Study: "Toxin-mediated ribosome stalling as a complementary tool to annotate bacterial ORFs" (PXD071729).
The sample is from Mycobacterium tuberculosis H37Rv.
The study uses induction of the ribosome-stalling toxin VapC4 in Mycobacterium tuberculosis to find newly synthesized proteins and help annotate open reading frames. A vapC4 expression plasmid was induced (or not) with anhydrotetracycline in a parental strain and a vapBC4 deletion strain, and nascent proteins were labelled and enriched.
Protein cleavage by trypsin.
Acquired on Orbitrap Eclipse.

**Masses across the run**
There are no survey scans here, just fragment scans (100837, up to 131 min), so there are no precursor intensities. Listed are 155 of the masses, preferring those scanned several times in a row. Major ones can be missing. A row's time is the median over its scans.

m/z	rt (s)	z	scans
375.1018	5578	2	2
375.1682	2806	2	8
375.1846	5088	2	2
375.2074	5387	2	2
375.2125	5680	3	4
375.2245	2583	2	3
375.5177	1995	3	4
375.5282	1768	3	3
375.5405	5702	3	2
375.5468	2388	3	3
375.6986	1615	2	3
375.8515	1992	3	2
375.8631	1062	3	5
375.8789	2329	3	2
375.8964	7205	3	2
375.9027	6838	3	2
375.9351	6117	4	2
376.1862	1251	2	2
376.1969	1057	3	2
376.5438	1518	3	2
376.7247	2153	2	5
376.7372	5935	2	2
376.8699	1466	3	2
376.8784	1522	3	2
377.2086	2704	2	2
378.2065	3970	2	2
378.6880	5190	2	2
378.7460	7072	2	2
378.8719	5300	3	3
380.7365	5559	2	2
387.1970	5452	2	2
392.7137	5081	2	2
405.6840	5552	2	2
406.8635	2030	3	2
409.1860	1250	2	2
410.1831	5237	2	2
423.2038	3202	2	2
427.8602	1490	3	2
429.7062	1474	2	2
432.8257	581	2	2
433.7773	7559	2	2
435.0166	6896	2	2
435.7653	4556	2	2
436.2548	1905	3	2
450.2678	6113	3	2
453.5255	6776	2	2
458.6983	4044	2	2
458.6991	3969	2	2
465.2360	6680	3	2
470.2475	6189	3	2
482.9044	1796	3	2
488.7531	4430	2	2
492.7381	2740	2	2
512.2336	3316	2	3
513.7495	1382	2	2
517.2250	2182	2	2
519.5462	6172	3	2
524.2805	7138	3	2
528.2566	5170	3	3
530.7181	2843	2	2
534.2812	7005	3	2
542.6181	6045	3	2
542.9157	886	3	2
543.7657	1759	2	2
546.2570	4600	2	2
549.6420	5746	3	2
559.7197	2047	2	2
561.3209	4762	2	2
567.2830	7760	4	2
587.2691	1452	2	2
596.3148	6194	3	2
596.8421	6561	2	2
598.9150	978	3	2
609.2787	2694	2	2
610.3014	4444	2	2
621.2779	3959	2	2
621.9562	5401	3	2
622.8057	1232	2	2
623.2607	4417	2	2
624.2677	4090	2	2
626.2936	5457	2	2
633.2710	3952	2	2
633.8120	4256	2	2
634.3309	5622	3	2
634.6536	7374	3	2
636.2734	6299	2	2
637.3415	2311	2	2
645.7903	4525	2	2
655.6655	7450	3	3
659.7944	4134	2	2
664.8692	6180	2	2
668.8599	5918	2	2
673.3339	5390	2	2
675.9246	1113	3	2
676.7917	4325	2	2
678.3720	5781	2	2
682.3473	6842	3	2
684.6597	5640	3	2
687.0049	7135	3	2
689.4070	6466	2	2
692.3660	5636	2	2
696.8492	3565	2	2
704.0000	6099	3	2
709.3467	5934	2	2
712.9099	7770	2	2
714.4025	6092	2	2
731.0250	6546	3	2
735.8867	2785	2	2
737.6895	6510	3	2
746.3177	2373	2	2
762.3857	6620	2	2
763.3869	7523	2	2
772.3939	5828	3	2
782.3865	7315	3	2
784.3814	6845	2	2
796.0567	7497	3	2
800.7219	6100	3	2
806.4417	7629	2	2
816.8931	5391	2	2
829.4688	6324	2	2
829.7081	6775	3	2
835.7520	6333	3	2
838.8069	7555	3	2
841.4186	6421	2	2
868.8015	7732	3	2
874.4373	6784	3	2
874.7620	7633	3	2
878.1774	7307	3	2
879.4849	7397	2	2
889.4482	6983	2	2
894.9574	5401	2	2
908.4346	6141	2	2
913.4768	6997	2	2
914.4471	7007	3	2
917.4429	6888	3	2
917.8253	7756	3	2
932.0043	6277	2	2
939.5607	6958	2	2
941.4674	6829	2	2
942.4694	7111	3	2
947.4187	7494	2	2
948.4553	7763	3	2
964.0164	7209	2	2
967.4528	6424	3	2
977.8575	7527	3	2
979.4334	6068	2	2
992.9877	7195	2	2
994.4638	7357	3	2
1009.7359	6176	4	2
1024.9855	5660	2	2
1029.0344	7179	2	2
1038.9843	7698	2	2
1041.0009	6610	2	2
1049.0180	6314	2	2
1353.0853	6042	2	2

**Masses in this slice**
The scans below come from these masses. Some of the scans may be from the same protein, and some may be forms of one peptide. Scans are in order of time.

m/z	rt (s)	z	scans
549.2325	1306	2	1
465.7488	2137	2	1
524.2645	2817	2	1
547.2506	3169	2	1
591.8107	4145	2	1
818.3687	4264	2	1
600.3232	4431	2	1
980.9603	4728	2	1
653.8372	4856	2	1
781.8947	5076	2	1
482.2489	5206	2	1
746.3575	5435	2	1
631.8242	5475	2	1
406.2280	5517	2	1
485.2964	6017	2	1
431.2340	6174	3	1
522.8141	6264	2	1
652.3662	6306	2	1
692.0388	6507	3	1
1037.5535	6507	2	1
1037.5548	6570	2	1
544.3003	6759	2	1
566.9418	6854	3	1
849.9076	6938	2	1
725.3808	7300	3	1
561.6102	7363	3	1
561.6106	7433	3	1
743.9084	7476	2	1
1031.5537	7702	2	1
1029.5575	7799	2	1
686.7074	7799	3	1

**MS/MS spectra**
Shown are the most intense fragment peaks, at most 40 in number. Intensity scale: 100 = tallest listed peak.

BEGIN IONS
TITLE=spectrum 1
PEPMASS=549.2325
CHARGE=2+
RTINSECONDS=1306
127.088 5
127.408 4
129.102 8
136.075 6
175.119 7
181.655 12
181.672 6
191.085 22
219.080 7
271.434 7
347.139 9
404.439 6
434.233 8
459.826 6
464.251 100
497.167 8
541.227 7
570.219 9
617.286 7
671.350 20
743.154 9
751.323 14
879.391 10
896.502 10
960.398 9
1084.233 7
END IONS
Marked peaks:
- 464.25: y4
- 191.09: a2
- 751.32: y7
- 879.39: y8
- 347.14: b3
- 570.22: b6-CH4SO
- 129.10: y1-H2O
- 219.08: b2
- 136.08: immonium Y
What it could be:
- M(ox)AQDGDPGYK (good, 90%)

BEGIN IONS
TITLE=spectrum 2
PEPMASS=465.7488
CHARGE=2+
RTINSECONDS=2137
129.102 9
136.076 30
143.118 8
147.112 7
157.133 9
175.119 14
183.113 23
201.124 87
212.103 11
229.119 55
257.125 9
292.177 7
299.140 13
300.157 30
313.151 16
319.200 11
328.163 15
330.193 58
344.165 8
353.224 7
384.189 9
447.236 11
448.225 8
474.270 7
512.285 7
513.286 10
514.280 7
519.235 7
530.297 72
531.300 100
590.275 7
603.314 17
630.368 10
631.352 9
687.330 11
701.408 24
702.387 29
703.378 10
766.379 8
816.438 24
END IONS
Marked peaks:
- 201.12: a2
- 229.12: b2
- 300.16: b3
- 702.39: y7
- 129.10: y1-H2O
- 631.35: y6
- 766.38: b8-H2O
- 147.11: y1
What it could be:
- DIAQEVAGK (tentative, 50%)
- IDVEGLER (speculative, 20%)
- DIAANAVEK (speculative, 10%)
More than one peptide fits the precursor and some of the fragments.

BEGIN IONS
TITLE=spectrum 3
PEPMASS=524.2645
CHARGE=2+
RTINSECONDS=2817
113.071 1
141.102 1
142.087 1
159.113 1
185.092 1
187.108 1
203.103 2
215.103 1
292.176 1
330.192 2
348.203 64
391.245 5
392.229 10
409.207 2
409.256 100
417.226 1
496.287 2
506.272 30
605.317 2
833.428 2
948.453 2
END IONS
Marked peaks:
- 948.45: y8
- 833.43: y7
- 605.32: y5
- 215.10: b2
- 187.11: a2
What it could be:
- VDEVTDLEK (good, 90%)

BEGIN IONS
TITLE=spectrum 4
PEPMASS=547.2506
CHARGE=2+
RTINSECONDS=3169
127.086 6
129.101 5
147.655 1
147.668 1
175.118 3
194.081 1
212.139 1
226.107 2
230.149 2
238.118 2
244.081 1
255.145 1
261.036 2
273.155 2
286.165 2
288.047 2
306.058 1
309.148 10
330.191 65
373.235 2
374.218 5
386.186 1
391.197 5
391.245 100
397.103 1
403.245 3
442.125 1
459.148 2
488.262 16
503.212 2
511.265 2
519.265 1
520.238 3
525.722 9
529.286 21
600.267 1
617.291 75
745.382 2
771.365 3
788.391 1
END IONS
Marked peaks:
- 617.29: y5
- 309.15: y5++
- 391.20: y3
- 520.24: y4
- 175.12: y1
- 503.21: y4-NH3
- 600.27: y5-NH3
What it could be:
- (pyro)-QHDLPEESR (speculative, 30%)

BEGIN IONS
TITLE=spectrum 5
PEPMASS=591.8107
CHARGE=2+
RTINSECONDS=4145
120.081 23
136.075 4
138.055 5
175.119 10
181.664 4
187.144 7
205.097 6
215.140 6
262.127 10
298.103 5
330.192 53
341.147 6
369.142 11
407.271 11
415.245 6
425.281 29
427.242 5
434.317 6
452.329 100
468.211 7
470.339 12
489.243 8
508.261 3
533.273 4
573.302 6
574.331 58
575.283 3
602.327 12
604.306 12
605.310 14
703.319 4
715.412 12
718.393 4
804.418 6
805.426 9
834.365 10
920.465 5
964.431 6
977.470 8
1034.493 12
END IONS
Marked peaks:
- 602.33: y6
- 715.41: y7
- 369.14: b4
- 175.12: y1
- 489.24: y5
- 468.21: b5
- 341.15: a4
- 298.10: b3
What it could be:
- (pyro)-QEGAVIIAGGER (good, 90%)

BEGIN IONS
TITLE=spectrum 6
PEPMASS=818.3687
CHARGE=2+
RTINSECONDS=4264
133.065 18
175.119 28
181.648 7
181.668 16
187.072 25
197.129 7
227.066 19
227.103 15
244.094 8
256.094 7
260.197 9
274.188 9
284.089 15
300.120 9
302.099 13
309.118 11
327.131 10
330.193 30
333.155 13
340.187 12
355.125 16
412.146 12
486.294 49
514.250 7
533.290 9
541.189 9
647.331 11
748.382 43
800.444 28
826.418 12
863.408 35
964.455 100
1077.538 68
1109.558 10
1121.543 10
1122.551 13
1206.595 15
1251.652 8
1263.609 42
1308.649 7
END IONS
Marked peaks:
- 964.46: y8
- 1077.54: y9
- 748.38: y6
- 1263.61: y11
- 863.41: y7
- 175.12: y1
- 187.07: internal GE
- 227.07: b2-H2O
- 355.13: b4-H2O
- 284.09: b3-H2O
- 1206.60: y10
- 302.10: b3
- 412.15: b5-H2O
- 647.33: y5
- 533.29: y4
- 541.19: b6-H2O
- 274.19: y2
- 244.09: internal DGA
What it could be:
- EDGAGELTDTNC(cam)VVR (firm, 99%)

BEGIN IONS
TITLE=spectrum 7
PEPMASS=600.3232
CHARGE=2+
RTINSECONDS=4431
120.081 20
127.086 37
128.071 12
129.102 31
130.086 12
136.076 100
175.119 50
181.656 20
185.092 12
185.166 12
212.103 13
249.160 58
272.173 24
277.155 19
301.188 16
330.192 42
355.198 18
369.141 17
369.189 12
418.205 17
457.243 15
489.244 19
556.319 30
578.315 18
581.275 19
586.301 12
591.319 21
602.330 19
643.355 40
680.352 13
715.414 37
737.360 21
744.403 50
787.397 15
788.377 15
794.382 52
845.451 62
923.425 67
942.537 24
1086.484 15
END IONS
Compared with scan 5, the neutral mass is about 17.03 Da heavier. The peaks in common include scan 5's y1, y5, y6 and y7.
Marked peaks:
- 175.12: y1
- 715.41: y7
- 942.54: y10
- 591.32: precursor-H2O++
- 602.33: y6
- 489.24: y5
- 369.14: b4-NH3
- 418.21: y4
What it could be:
- QEGAVIIAGGER (firm, 99%)
Further peaks fit a co-eluting peptide: LYEGGVYAGDR, 2+, precursor 600.29. Ions: b2 277.16, y7 737.36, y8 794.38, y9 923.43, y10 1086.48

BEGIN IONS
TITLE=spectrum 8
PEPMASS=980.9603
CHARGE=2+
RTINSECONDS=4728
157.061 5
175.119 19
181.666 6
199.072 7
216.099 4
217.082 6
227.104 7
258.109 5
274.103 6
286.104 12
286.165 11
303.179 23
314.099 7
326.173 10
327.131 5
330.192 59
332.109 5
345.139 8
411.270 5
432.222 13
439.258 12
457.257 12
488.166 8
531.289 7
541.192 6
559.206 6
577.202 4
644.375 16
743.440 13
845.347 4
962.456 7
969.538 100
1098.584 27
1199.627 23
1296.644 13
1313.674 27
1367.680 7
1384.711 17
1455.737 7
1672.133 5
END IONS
Marked peaks:
- 969.54: y8
- 1098.58: y9
- 1313.67: y11
- 303.18: y2
- 1199.63: y10
- 175.12: y1
- 1384.71: y12
- 644.38: y5
- 432.22: y3
- 743.44: y6
- 1296.64: y11-NH3
- 286.10: b3-H2O
- 439.26: internal PEVL
- 326.17: internal PEV
- 488.17: b5-H2O
- 345.14: internal NTE
- 199.07: internal SE-H2O
- 314.10: internal ESD-H2O
- 227.10: internal EP
- 1455.74: y13
- 1367.68: y12-NH3
- 531.29: y4
- 217.08: internal SE
- 274.10: internal SDA
- 559.21: b6-H2O
- 157.06: b2-H2O
- 258.11: internal EQ
- 332.11: internal ESD
- 327.13: internal NTE-H2O
- 216.10: internal NT
What it could be:
- SSESDAANTEPEVLVEQR (firm, 99%)

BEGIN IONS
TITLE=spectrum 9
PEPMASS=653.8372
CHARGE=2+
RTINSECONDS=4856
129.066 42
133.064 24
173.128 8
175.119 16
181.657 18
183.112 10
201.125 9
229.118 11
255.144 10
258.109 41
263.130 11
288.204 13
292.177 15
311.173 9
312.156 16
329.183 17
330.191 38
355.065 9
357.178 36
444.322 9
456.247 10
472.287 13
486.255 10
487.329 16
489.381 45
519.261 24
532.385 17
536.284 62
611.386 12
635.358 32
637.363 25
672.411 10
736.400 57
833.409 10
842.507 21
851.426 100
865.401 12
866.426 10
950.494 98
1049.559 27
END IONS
Marked peaks:
- 851.43: y7
- 950.49: y8
- 536.28: y4
- 736.40: y6
- 129.07: b2
- 258.11: b3
- 357.18: b4
- 635.36: y5
- 1049.56: y9
- 519.26: y4-NH3
- 329.18: a4
- 175.12: y1
- 229.12: internal EV
- 456.25: b5
- 183.11: internal TV-H2O
- 833.41: y7-H2O
- 201.13: internal TV
- 173.13: internal TV-CO
What it could be:
- GAEVVDTVPTYR (firm, 99%)

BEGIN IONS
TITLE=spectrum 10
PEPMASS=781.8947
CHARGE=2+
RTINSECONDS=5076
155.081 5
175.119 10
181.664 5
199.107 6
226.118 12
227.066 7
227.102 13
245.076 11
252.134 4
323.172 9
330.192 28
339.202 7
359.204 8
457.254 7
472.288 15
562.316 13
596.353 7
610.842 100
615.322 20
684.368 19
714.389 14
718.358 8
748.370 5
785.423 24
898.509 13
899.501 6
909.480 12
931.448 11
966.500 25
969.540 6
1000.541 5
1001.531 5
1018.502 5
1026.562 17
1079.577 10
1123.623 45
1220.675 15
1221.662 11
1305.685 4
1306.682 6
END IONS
Marked peaks:
- 966.50: y9
- 684.37: y6
- 472.29: y4
- 909.48: y8
- 175.12: y1
- 1079.58: y10
- 359.20: y3
- 1306.68: y12 isotope
- 1305.69: y12
What it could be:
- GAEPELGPQPDLPSR (firm, 99%)
Further peaks fit a co-eluting peptide: EDVPPGALAVSAGPQR, 2+, precursor 782.41. Ions: b2 245.08, y4 457.25, y6 615.32, y7 714.39, y8 785.42, y9 898.51, y12 1123.62, y13 1220.68

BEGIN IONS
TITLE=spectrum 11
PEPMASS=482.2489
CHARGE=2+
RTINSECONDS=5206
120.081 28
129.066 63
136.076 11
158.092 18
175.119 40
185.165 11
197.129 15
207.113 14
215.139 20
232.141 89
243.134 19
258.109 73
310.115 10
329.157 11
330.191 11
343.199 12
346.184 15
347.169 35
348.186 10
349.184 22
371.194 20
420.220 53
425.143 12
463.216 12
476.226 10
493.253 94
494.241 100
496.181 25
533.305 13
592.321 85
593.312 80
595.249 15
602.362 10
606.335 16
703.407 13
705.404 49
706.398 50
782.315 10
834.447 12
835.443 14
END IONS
Marked peaks:
- 593.31: y5
- 258.11: b3
- 175.12: y1
- 120.08: immonium F
- 371.19: b4
- 158.09: y1-NH3
- 343.20: a4
- 834.45: y8
What it could be:
- EGAIAFAER (firm, 99%)
Further peaks fit a co-eluting peptide: DGHDAVADEIASSR, 3+, precursor 481.56. Ions: b3 310.12, y3 349.18, y4 420.22, b4 425.14, b5 496.18, y5 533.31, b6 595.25

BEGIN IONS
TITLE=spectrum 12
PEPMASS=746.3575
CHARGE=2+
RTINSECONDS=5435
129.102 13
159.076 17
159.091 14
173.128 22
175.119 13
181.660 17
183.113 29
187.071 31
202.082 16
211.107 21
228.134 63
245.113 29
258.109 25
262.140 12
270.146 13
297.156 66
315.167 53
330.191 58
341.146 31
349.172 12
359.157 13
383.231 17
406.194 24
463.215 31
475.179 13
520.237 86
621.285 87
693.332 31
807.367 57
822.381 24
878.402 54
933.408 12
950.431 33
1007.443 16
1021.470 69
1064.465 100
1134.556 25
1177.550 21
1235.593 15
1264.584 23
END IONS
Marked peaks:
- 1064.47: y11
- 621.29: y7
- 520.24: y6
- 297.16: b3-H2O
- 228.13: b2
- 807.37: y8
- 878.40: y9
- 315.17: b3
- 187.07: internal GE
- 463.22: y5
- 245.11: y2-NH3
- 258.11: internal GEA
- 406.19: y4
- 1264.58: y13
- 1177.55: y12
- 211.11: b2-NH3
- 159.08: internal TG
- 1007.44: y10
- 202.08: internal NS
- 159.09: immonium W
- 129.10: y1-H2O
- 262.14: y2
- 349.17: y3
What it could be:
- LNSLGEAWTGGGSDK (firm, 99%)

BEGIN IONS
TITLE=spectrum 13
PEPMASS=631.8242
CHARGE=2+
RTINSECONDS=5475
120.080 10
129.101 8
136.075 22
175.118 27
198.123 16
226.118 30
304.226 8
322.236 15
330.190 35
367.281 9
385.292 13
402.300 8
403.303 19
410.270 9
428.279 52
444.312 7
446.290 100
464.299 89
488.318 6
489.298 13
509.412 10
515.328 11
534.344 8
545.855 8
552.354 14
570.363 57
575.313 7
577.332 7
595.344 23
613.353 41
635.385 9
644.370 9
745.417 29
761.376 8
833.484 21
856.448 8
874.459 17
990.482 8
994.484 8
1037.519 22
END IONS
Marked peaks:
- 175.12: y1
- 761.38: y7
- 575.31: y5
What it could be:
- LQLM(ox)ADELTGR (good, 90%)

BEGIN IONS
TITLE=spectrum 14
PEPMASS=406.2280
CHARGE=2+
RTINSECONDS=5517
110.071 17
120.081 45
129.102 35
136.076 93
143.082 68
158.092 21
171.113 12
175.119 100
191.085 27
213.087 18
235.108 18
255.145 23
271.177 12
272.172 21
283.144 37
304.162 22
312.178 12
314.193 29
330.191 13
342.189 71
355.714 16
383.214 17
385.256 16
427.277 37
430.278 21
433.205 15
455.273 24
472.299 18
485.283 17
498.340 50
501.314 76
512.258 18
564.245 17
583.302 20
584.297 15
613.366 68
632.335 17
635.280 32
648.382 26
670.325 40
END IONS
Marked peaks:
- 175.12: y1
- 136.08: immonium Y
- 501.31: y5
- 120.08: immonium F
- 283.14: a2
- 648.38: y6
- 158.09: y1-NH3
- 430.28: y4
- 271.18: y2-NH3
What it could be:
- YFAAAIR (firm, 99%)
Further peaks fit a co-eluting peptide: RGQIQAMEER, 3+, precursor 406.54. Ions: y2 304.16, b3 342.19, y3 433.21, b4 455.27, y4 564.25, y5 635.28

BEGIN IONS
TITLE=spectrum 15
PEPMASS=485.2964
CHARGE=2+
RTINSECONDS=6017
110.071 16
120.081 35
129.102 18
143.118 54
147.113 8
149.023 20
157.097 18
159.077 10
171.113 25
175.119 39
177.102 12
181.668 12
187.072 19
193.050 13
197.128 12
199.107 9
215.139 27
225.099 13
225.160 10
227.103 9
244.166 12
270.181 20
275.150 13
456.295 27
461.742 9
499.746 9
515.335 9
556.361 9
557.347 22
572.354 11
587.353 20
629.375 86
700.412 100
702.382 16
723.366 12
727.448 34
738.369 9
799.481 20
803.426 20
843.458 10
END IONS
Marked peaks:
- 700.41: y8
- 629.38: y7
- 143.12: a2
- 175.12: y1
- 171.11: b2
- 270.18: b3
- 799.48: y9
- 572.35: y6
- 515.34: y5
What it could be:
- GLVAGGGGLLR (firm, 99%)

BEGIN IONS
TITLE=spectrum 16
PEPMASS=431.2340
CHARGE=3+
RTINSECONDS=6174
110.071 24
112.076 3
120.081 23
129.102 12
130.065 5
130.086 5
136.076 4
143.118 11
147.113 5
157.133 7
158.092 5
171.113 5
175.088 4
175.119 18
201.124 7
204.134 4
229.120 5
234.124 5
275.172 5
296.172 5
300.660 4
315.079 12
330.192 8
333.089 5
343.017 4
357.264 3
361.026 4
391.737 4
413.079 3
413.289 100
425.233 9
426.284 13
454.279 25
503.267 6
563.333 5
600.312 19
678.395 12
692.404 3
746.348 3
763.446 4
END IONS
Marked peaks:
- 454.28: b4
- 110.07: immonium H
- 600.31: y5
- 175.12: y1
- 426.28: a4
- 425.23: precursor-H2O+++
- 158.09: y1-NH3
- 296.17: b5++
- 300.66: y5++
What it could be:
- RSPLHTPEQAR (firm, 99%)

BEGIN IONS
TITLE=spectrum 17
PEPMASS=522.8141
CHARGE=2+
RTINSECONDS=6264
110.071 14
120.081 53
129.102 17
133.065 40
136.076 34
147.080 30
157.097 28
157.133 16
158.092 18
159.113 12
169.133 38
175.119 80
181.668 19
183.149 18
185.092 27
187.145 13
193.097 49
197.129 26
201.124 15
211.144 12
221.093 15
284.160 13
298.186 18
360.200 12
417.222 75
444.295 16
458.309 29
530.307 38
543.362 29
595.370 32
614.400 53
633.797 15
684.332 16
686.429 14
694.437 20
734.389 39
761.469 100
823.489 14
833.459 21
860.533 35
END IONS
Marked peaks:
- 761.47: y7
- 175.12: y1
- 614.40: y6
- 120.08: immonium F
- 860.53: y8
- 543.36: y5
- 157.10: a2
- 185.09: b2
- 158.09: y1-NH3
- 444.30: y4
- 284.16: b3
What it could be:
- SPVFAVAVVR (firm, 99%)

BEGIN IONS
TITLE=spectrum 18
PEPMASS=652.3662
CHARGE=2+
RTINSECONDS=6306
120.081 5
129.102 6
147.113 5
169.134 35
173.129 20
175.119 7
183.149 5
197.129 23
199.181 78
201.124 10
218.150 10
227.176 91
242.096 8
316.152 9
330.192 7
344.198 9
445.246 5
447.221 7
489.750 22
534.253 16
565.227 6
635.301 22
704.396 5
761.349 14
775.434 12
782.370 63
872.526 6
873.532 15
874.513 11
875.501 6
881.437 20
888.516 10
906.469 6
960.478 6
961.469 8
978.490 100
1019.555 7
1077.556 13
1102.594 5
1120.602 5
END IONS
Marked peaks:
- 978.49: y9
- 227.18: b2
- 199.18: a2
- 782.37: y7
- 169.13: internal VP-CO
- 197.13: internal VP
- 635.30: y6
- 489.75: y9++
- 881.44: y8
- 534.25: y5
- 1077.56: y10
- 218.15: y2
- 201.12: y2-NH3
- 344.20: internal PVF
- 316.15: y3-NH3
- 961.47: y9-NH3
- 447.22: y4
- 960.48: y9-H2O
- 129.10: y1-H2O
- 120.08: immonium F
- 147.11: y1
- 445.25: internal PVFT
What it could be:
- ILVPVFTSNDAK (firm, 99%)
Further peaks fit a co-eluting peptide: SPTMLATDLSLR, 2+, precursor 652.85. Ions: y1 175.12, y6 704.40, y7 775.43, y8 888.52, y9 1019.56, y10 1120.60

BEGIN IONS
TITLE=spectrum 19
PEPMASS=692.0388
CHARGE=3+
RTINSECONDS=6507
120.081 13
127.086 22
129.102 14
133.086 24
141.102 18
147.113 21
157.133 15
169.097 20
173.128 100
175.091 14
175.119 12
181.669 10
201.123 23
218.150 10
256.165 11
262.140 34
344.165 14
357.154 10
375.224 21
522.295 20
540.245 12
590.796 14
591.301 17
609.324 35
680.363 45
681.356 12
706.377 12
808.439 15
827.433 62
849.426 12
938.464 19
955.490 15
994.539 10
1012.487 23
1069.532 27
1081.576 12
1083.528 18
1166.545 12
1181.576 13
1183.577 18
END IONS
Marked peaks:
- 201.12: y2-NH3
- 147.11: y1
- 157.13: a2
- 129.10: y1-H2O
- 706.38: y7
- 256.17: b3
- 218.15: y2
What it could be:
- ALAAATPM(ox)VVWLQTASTQAK (tentative, 60%)
Further peaks fit a co-eluting peptide: SLNNQFASFIDK, 2+, precursor 692.35. Ions: y2 262.14, y3 375.22, y4 522.30, y5 609.32, y6 680.36, y7 827.43, y8 955.49, y9 1069.53, y10 1183.58

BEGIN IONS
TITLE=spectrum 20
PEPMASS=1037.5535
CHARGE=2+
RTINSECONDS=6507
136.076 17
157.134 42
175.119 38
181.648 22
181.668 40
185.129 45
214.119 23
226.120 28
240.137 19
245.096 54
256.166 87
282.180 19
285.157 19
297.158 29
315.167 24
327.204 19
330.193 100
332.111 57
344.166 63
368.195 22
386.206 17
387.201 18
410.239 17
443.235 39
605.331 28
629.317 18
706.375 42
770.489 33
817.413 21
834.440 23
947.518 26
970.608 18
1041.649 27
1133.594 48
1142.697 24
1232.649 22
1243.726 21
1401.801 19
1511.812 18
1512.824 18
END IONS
Marked peaks:
- 256.17: b3
- 344.17: internal PM(ox)V
- 1133.59: y10
- 185.13: b2
- 706.38: y7
- 157.13: a2
- 443.24: internal PM(ox)VV
- 605.33: y6
- 947.52: y9
- 315.17: internal AAAT
- 834.44: y8
- 214.12: internal AAA
- 817.41: y8-NH3
- 327.20: b4
- 629.32: internal PM(ox)VVW
What it could be:
- ALAAATPM(ox)VVWLQTASTQAK (good, 90%)
Further peaks fit a co-eluting peptide: TDDVAGDGTTTATVLAQALVR, 2+, precursor 1038.03. Ions: y1 175.12, b3 332.11, y7 770.49, y9 970.61, y10 1041.65, y11 1142.70, y14 1401.80

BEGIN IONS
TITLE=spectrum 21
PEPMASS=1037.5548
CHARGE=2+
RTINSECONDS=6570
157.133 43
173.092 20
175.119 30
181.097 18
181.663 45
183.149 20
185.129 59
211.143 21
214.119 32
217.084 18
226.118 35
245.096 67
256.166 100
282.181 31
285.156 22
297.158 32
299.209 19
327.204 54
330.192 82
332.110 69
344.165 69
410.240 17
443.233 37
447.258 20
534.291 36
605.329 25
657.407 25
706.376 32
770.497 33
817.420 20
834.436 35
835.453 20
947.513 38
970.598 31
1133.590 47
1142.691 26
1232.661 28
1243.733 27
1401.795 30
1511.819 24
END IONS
Same precursor as scan 20. Recurring here: scan 20's b2, b3, b4, y6, y7, y8, y9 and y10.
Marked peaks:
- 256.17: b3
- 344.17: internal PM(ox)V
- 185.13: b2
- 327.20: b4
- 1133.59: y10
- 157.13: a2
- 947.51: y9
- 443.23: internal PM(ox)VV
- 534.29: y5
- 834.44: y8
- 706.38: y7
- 214.12: internal AAA
- 1232.66: y11
- 605.33: y6
- 1511.82: y14-CH4SO
- 447.26: y4
- 299.21: a4
What it could be:
- ALAAATPM(ox)VVWLQTASTQAK (firm, 99%)

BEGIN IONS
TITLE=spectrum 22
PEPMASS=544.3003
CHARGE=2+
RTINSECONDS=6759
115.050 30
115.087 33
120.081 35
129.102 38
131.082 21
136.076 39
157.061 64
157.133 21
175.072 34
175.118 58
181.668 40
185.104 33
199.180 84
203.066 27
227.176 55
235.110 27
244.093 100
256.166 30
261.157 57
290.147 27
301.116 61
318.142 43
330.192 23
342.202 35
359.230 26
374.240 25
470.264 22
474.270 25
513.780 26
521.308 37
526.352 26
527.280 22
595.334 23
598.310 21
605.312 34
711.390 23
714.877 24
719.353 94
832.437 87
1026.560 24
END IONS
Marked peaks:
- 719.35: y6
- 832.44: y7
- 175.12: y1
- 605.31: y5
- 115.09: a2
- 256.17: b3
- 290.15: y2
- 474.27: y4
What it could be:
- AAILNMIADR (firm, 99%)

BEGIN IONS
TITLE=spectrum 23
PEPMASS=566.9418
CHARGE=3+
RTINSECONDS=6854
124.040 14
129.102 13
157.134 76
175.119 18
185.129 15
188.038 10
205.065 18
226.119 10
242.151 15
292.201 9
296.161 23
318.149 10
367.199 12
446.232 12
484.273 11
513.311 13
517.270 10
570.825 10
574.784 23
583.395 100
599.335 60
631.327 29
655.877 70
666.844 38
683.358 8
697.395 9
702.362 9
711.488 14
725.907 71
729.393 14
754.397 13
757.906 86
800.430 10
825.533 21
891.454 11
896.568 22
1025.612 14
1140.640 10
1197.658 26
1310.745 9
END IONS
Marked peaks:
- 175.12: y1
- 800.43: y7
What it could be:
- M(ox)LWHAM(ox)PPELNTAR (tentative, 60%)
Further peaks fit a co-eluting peptide: ALGM(ox)LGDEANKPLVVR, 3+, precursor 566.98. Ions: b2 185.13, b3 242.15, y5 583.40, y6 711.49, y7 825.53, y8 896.57, y9 1025.61, y10 1140.64, y11 1197.66, y12 1310.75

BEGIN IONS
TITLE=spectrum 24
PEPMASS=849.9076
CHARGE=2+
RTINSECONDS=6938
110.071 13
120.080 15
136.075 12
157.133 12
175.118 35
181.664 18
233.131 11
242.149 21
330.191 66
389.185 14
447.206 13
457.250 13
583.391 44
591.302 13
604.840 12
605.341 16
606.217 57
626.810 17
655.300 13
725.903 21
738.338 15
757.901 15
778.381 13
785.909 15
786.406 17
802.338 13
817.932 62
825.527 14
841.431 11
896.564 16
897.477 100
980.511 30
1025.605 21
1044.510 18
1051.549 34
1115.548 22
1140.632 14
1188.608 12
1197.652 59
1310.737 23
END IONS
Marked peaks:
- 897.48: y8
- 175.12: y1
- 1051.55: y10-CH4SO
- 980.51: y9-CH4SO
- 1115.55: y10
- 1044.51: y9
- 626.81: y11++
- 738.34: b6-CH4SO
- 802.34: b6
- 447.21: b3
- 591.30: b5-CH4SO
- 110.07: immonium H
- 655.30: b5
- 1188.61: y11-CH4SO
- 233.13: a2
What it could be:
- M(ox)LWHAM(ox)PPELNTAR (good, 90%)
Further peaks fit a co-eluting peptide: ALGM(ox)LGDEANKPLVVR, 2+, precursor 849.96. Ions: b3 242.15, b4 389.19, y5 583.39, y7 825.53, y8 896.56, y9 1025.61, y10 1140.63, y11 1197.65, y12 1310.74

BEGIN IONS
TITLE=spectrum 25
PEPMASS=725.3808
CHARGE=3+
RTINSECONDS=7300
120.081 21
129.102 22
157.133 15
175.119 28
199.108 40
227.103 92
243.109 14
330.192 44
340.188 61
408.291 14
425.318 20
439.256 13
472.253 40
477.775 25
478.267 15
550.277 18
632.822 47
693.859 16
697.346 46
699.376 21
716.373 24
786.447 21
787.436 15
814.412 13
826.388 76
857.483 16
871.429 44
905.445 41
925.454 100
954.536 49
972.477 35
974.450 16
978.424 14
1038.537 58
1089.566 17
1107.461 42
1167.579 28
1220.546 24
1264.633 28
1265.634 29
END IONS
Marked peaks:
- 954.54: b9-CH4SO
- 871.43: y8
- 905.45: b8
- 472.25: y4
- 972.48: y9
- 175.12: y1
- 699.38: y6
- 1089.57: b10
- 814.41: y7
What it could be:
- IPYAIAM(ox)ELALTGDNLPAER (good, 90%)

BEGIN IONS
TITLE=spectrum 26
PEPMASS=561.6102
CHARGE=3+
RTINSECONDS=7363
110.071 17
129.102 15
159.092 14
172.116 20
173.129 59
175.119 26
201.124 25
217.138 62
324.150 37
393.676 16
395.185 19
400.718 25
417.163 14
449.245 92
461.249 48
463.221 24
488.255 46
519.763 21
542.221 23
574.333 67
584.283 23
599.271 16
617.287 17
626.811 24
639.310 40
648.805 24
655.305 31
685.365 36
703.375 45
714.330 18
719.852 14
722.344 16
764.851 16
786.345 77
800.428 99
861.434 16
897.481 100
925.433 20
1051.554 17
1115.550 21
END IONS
Relative to scan 24, this peptide measures about 15.99 Da lighter. The peaks in common include scan 24's y1, y8, y10 and y11++. Shifted by that mass: that scan's b5 to 639.31, b6 to 786.35.
Marked peaks:
- 897.48: y8
- 800.43: y7
- 449.25: y8++
- 786.35: b6
- 574.33: y5
- 217.14: a2
- 461.25: y4
- 703.38: y6
- 639.31: b5
- 685.37: y6-H2O
- 175.12: y1
- 400.72: y7++
- 626.81: y11++
- 542.22: internal WHAM(ox)
- 1115.55: y10
- 395.19: internal WHA
- 1051.55: y10-CH4SO
- 110.07: immonium H
- 722.34: b6-CH4SO
- 393.68: b6++
- 719.85: y12++
- 159.09: immonium W
What it could be:
- MLWHAM(ox)PPELNTAR (firm, 99%)

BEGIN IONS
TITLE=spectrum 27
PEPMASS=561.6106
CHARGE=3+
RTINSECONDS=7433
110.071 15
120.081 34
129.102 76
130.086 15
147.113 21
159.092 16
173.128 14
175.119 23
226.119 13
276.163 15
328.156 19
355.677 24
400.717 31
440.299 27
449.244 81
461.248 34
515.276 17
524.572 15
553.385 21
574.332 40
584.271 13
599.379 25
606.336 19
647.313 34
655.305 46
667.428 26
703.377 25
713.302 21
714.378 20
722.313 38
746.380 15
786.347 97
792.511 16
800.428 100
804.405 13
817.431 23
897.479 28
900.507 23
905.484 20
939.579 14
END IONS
The same precursor as scan 26. A modification may sit on another residue here, which would move the fragments between the two sites. Shared peaks include scan 26's y1, y4, y5, y6, y7, y7++, y8 and y8++.
Marked peaks:
- 800.43: y7
- 786.35: b6
- 449.24: y8++
- 655.31: b5
- 574.33: y5
- 461.25: y4
- 400.72: y7++
- 897.48: y8
- 703.38: y6
- 175.12: y1
- 328.16: b5++
- 159.09: immonium W
- 110.07: immonium H
- 584.27: b4
What it could be:
- M(ox)LWHAMPPELNTAR (firm, 99%)
Further peaks fit a co-eluting peptide: VIGRPGVIFVGEGSAAR, 3+, precursor 562.32. Ions: y7 647.31, y8 746.38, b8 792.51, b9 939.58

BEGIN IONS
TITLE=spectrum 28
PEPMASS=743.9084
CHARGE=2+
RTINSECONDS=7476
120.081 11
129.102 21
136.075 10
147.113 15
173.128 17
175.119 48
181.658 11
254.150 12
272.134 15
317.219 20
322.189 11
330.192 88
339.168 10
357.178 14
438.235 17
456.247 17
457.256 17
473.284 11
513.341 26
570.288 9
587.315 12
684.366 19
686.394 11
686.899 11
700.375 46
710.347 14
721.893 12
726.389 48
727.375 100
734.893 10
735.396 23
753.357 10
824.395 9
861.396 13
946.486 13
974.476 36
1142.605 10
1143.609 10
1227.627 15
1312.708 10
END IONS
Marked peaks:
- 974.48: b8
- 513.34: y5
- 735.40: precursor-NH3++
- 129.10: y1-H2O
- 317.22: y3
- 147.11: y1
- 1227.63: b11
- 272.13: b2
- 946.49: a8
- 861.40: b7
- 254.15: internal PVG
- 686.90: y12++ isotope
- 686.39: y12++
- 136.08: immonium Y
- 734.89: precursor-H2O++
What it could be:
- DRMPTPYLPVGLK (firm, 99%)

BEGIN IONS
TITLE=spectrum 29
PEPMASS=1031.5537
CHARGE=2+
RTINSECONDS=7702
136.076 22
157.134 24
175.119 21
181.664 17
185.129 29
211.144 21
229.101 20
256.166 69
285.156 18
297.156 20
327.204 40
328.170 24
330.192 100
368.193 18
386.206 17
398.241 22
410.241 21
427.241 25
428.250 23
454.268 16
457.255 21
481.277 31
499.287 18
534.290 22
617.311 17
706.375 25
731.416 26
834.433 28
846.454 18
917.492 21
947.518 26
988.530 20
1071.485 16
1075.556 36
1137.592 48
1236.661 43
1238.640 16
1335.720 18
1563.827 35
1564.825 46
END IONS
Relative to scan 20, this peptide measures about 12.00 Da lighter. The peaks in common include scan 20's b2, b3, b4, y7, y8 and y9.
Marked peaks:
- 256.17: b3
- 1137.59: y10
- 1564.83: y14 isotope
- 1236.66: y11
- 327.20: b4
- 1563.83: y14
- 481.28: b6-H2O
- 185.13: b2
- 834.43: y8
- 947.52: y9
- 706.38: y7
- 427.24: internal PMVV
- 328.17: internal PMV
- 157.13: a2
- 534.29: y5
- 398.24: b5
- 229.10: internal PM
- 1335.72: y12
- 499.29: b6
- 617.31: internal PMVVW(kyn)
What it could be:
- ALAAATPMVVW(kyn)LQTASTQAK (good, 90%)

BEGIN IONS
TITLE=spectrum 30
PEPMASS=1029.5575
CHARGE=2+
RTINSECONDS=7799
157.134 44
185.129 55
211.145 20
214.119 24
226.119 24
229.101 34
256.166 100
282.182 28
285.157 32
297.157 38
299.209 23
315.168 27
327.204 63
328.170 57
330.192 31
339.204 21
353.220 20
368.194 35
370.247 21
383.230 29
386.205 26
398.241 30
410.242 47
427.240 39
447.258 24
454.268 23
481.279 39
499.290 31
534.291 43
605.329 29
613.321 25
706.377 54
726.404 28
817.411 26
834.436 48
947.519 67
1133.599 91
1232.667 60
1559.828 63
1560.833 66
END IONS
Relative to scan 29, this peptide measures about 3.99 Da lighter. The peaks in common include that scan's b3, b4, b5, b6, y5, y7, y8 and y9. Moved by the same mass: scan 29's y10 to 1133.60, y11 to 1232.67, y14 to 1559.83.
Marked peaks:
- 256.17: b3
- 1133.60: y10
- 947.52: y9
- 1560.83: y14 isotope
- 1559.83: y14
- 327.20: b4
- 1232.67: y11
- 328.17: internal PMV
- 185.13: b2
- 706.38: y7
- 834.44: y8
- 157.13: a2
- 534.29: y5
- 481.28: b6-H2O
- 427.24: internal PMVV
- 229.10: internal PM
- 499.29: b6
- 398.24: b5
- 605.33: y6
- 726.40: internal PMVVWL
- 315.17: internal AAAT
- 817.41: y8-NH3
- 613.32: internal PMVVW
- 214.12: internal AAA
- 447.26: y4
- 299.21: a4
- 370.25: a5
What it could be:
- ALAAATPMVVWLQTASTQAK (firm, 99%)

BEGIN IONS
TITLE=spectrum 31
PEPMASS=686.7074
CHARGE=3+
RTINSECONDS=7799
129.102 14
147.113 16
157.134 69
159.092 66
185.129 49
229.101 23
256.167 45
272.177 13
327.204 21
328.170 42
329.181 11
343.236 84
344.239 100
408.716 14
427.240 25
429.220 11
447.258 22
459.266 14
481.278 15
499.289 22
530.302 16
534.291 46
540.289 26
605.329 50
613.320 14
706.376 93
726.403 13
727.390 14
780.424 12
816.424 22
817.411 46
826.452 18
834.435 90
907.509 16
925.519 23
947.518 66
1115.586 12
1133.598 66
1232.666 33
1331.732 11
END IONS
Same neutral mass as scan 30, at another charge and at about the same time. The peaks in common include that scan's y4, y5, y6, y7, y8, y9, y10 and y11.
Marked peaks:
- 706.38: y7
- 834.44: y8
- 157.13: a2
- 159.09: immonium W
- 1133.60: y10
- 947.52: y9
- 605.33: y6
- 185.13: b2
- 817.41: y8-NH3
- 534.29: y5
- 256.17: b3
- 328.17: internal PMV
- 1232.67: y11
- 427.24: internal PMVV
- 925.52: b10
- 229.10: internal PM
- 447.26: y4
- 499.29: b6
- 816.42: y8-H2O
- 327.20: b4
- 826.45: b9
- 907.51: b10-H2O
- 147.11: y1
- 481.28: b6-H2O
- 613.32: internal PMVVW
- 408.72: y8-H2O++
- 727.39: b8
- 129.10: y1-H2O
- 726.40: internal PMVVWL
- 1115.59: y10-H2O
- 780.42: y14++
- 1331.73: y12
- 429.22: internal TPMV
- 329.18: y3-NH3
What it could be:
- ALAAATPMVVWLQTASTQAK (firm, 99%)

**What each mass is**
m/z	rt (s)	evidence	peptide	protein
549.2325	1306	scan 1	M(ox)AQDGDPGYK	Rv2449c
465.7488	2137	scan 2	DIAQEVAGK (only a guess)	-
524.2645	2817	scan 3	VDEVTDLEK	Rv2305
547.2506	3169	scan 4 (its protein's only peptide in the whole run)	(pyro)-QHDLPEESR (only a guess)	Rv0876c, if the peptide is right (rests on one peptide)
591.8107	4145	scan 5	(pyro)-QEGAVIIAGGER	Rv0458
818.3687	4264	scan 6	EDGAGELTDTNC(cam)VVR	Rv2449c
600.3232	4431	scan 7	QEGAVIIAGGER	Rv0458
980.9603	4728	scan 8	SSESDAANTEPEVLVEQR	echA1
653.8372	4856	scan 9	GAEVVDTVPTYR	Conserved protein (O06802)
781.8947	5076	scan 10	GAEPELGPQPDLPSR	Rv2449c
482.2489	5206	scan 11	EGAIAFAER	echA1
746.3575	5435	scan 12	LNSLGEAWTGGGSDK	PPE68
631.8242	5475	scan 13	LQLM(ox)ADELTGR	scpB
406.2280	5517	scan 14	YFAAAIR	Rv0458
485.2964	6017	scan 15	GLVAGGGGLLR	echA1
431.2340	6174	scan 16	RSPLHTPEQAR	Conserved protein (O06802)
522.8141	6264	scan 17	SPVFAVAVVR	Rv2305
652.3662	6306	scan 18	ILVPVFTSNDAK	echA1
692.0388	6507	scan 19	ALAAATPM(ox)VVWLQTASTQAK (uncertain)	PPE68, if the peptide is right
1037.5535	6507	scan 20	ALAAATPM(ox)VVWLQTASTQAK	PPE68
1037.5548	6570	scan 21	ALAAATPM(ox)VVWLQTASTQAK	PPE68
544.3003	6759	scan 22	AAILNMIADR	Rv0458
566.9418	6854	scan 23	M(ox)LWHAM(ox)PPELNTAR (uncertain)	PPE68, if the peptide is right
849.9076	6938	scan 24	M(ox)LWHAM(ox)PPELNTAR	PPE68
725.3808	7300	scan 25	IPYAIAM(ox)ELALTGDNLPAER	echA1
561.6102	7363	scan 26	MLWHAM(ox)PPELNTAR	PPE68
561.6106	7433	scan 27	M(ox)LWHAMPPELNTAR	PPE68
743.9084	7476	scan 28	DRMPTPYLPVGLK	Conserved protein (O06802)
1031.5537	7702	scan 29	ALAAATPMVVW(kyn)LQTASTQAK	PPE68
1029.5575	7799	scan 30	ALAAATPMVVWLQTASTQAK	PPE68
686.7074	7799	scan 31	ALAAATPMVVWLQTASTQAK	PPE68

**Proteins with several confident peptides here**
- Scans 1, 6 and 10: 3 peptides of Putative trans-acting enoyl reductase Rv2449c (Rv2449c, O53176). These scans cover residues 160-174, 216-230 and 355-364 of its 419 residues.
- Scans 3 and 17: 2 peptides of Uncharacterized protein Rv2305 (Rv2305, P9WLD1). These scans cover residues 105-114 and 291-299 of its 429 residues.
- Scans 5, 7, 14 and 22: 3 peptides of Probable aldehyde dehydrogenase (Rv0458, P9WNY1). These scans cover residues 82-91, 128-134 and 362-373 of its 507 residues.
- Scans 8, 11, 15, 18 and 25: 5 peptides of Enoyl-CoA hydratase EchA19 (echA1, P96404). These scans cover residues 2-19, 140-150, 155-174 and 234-254 of its 262 residues.
- Scans 9, 16 and 28: 3 peptides of Conserved protein (Rv1769, O06802). These scans cover residues 177-187, 334-346 and 396-407 of its 414 residues.
- Scans 12, 20, 21, 24, 26, 27, 29, 30 and 31: 3 peptides of PPE family immunomodulator PPE68 (PPE68, P9WHW9). These scans cover residues 1-14 and 49-83 of its 368 residues. Scans 19 and 23 may belong here too.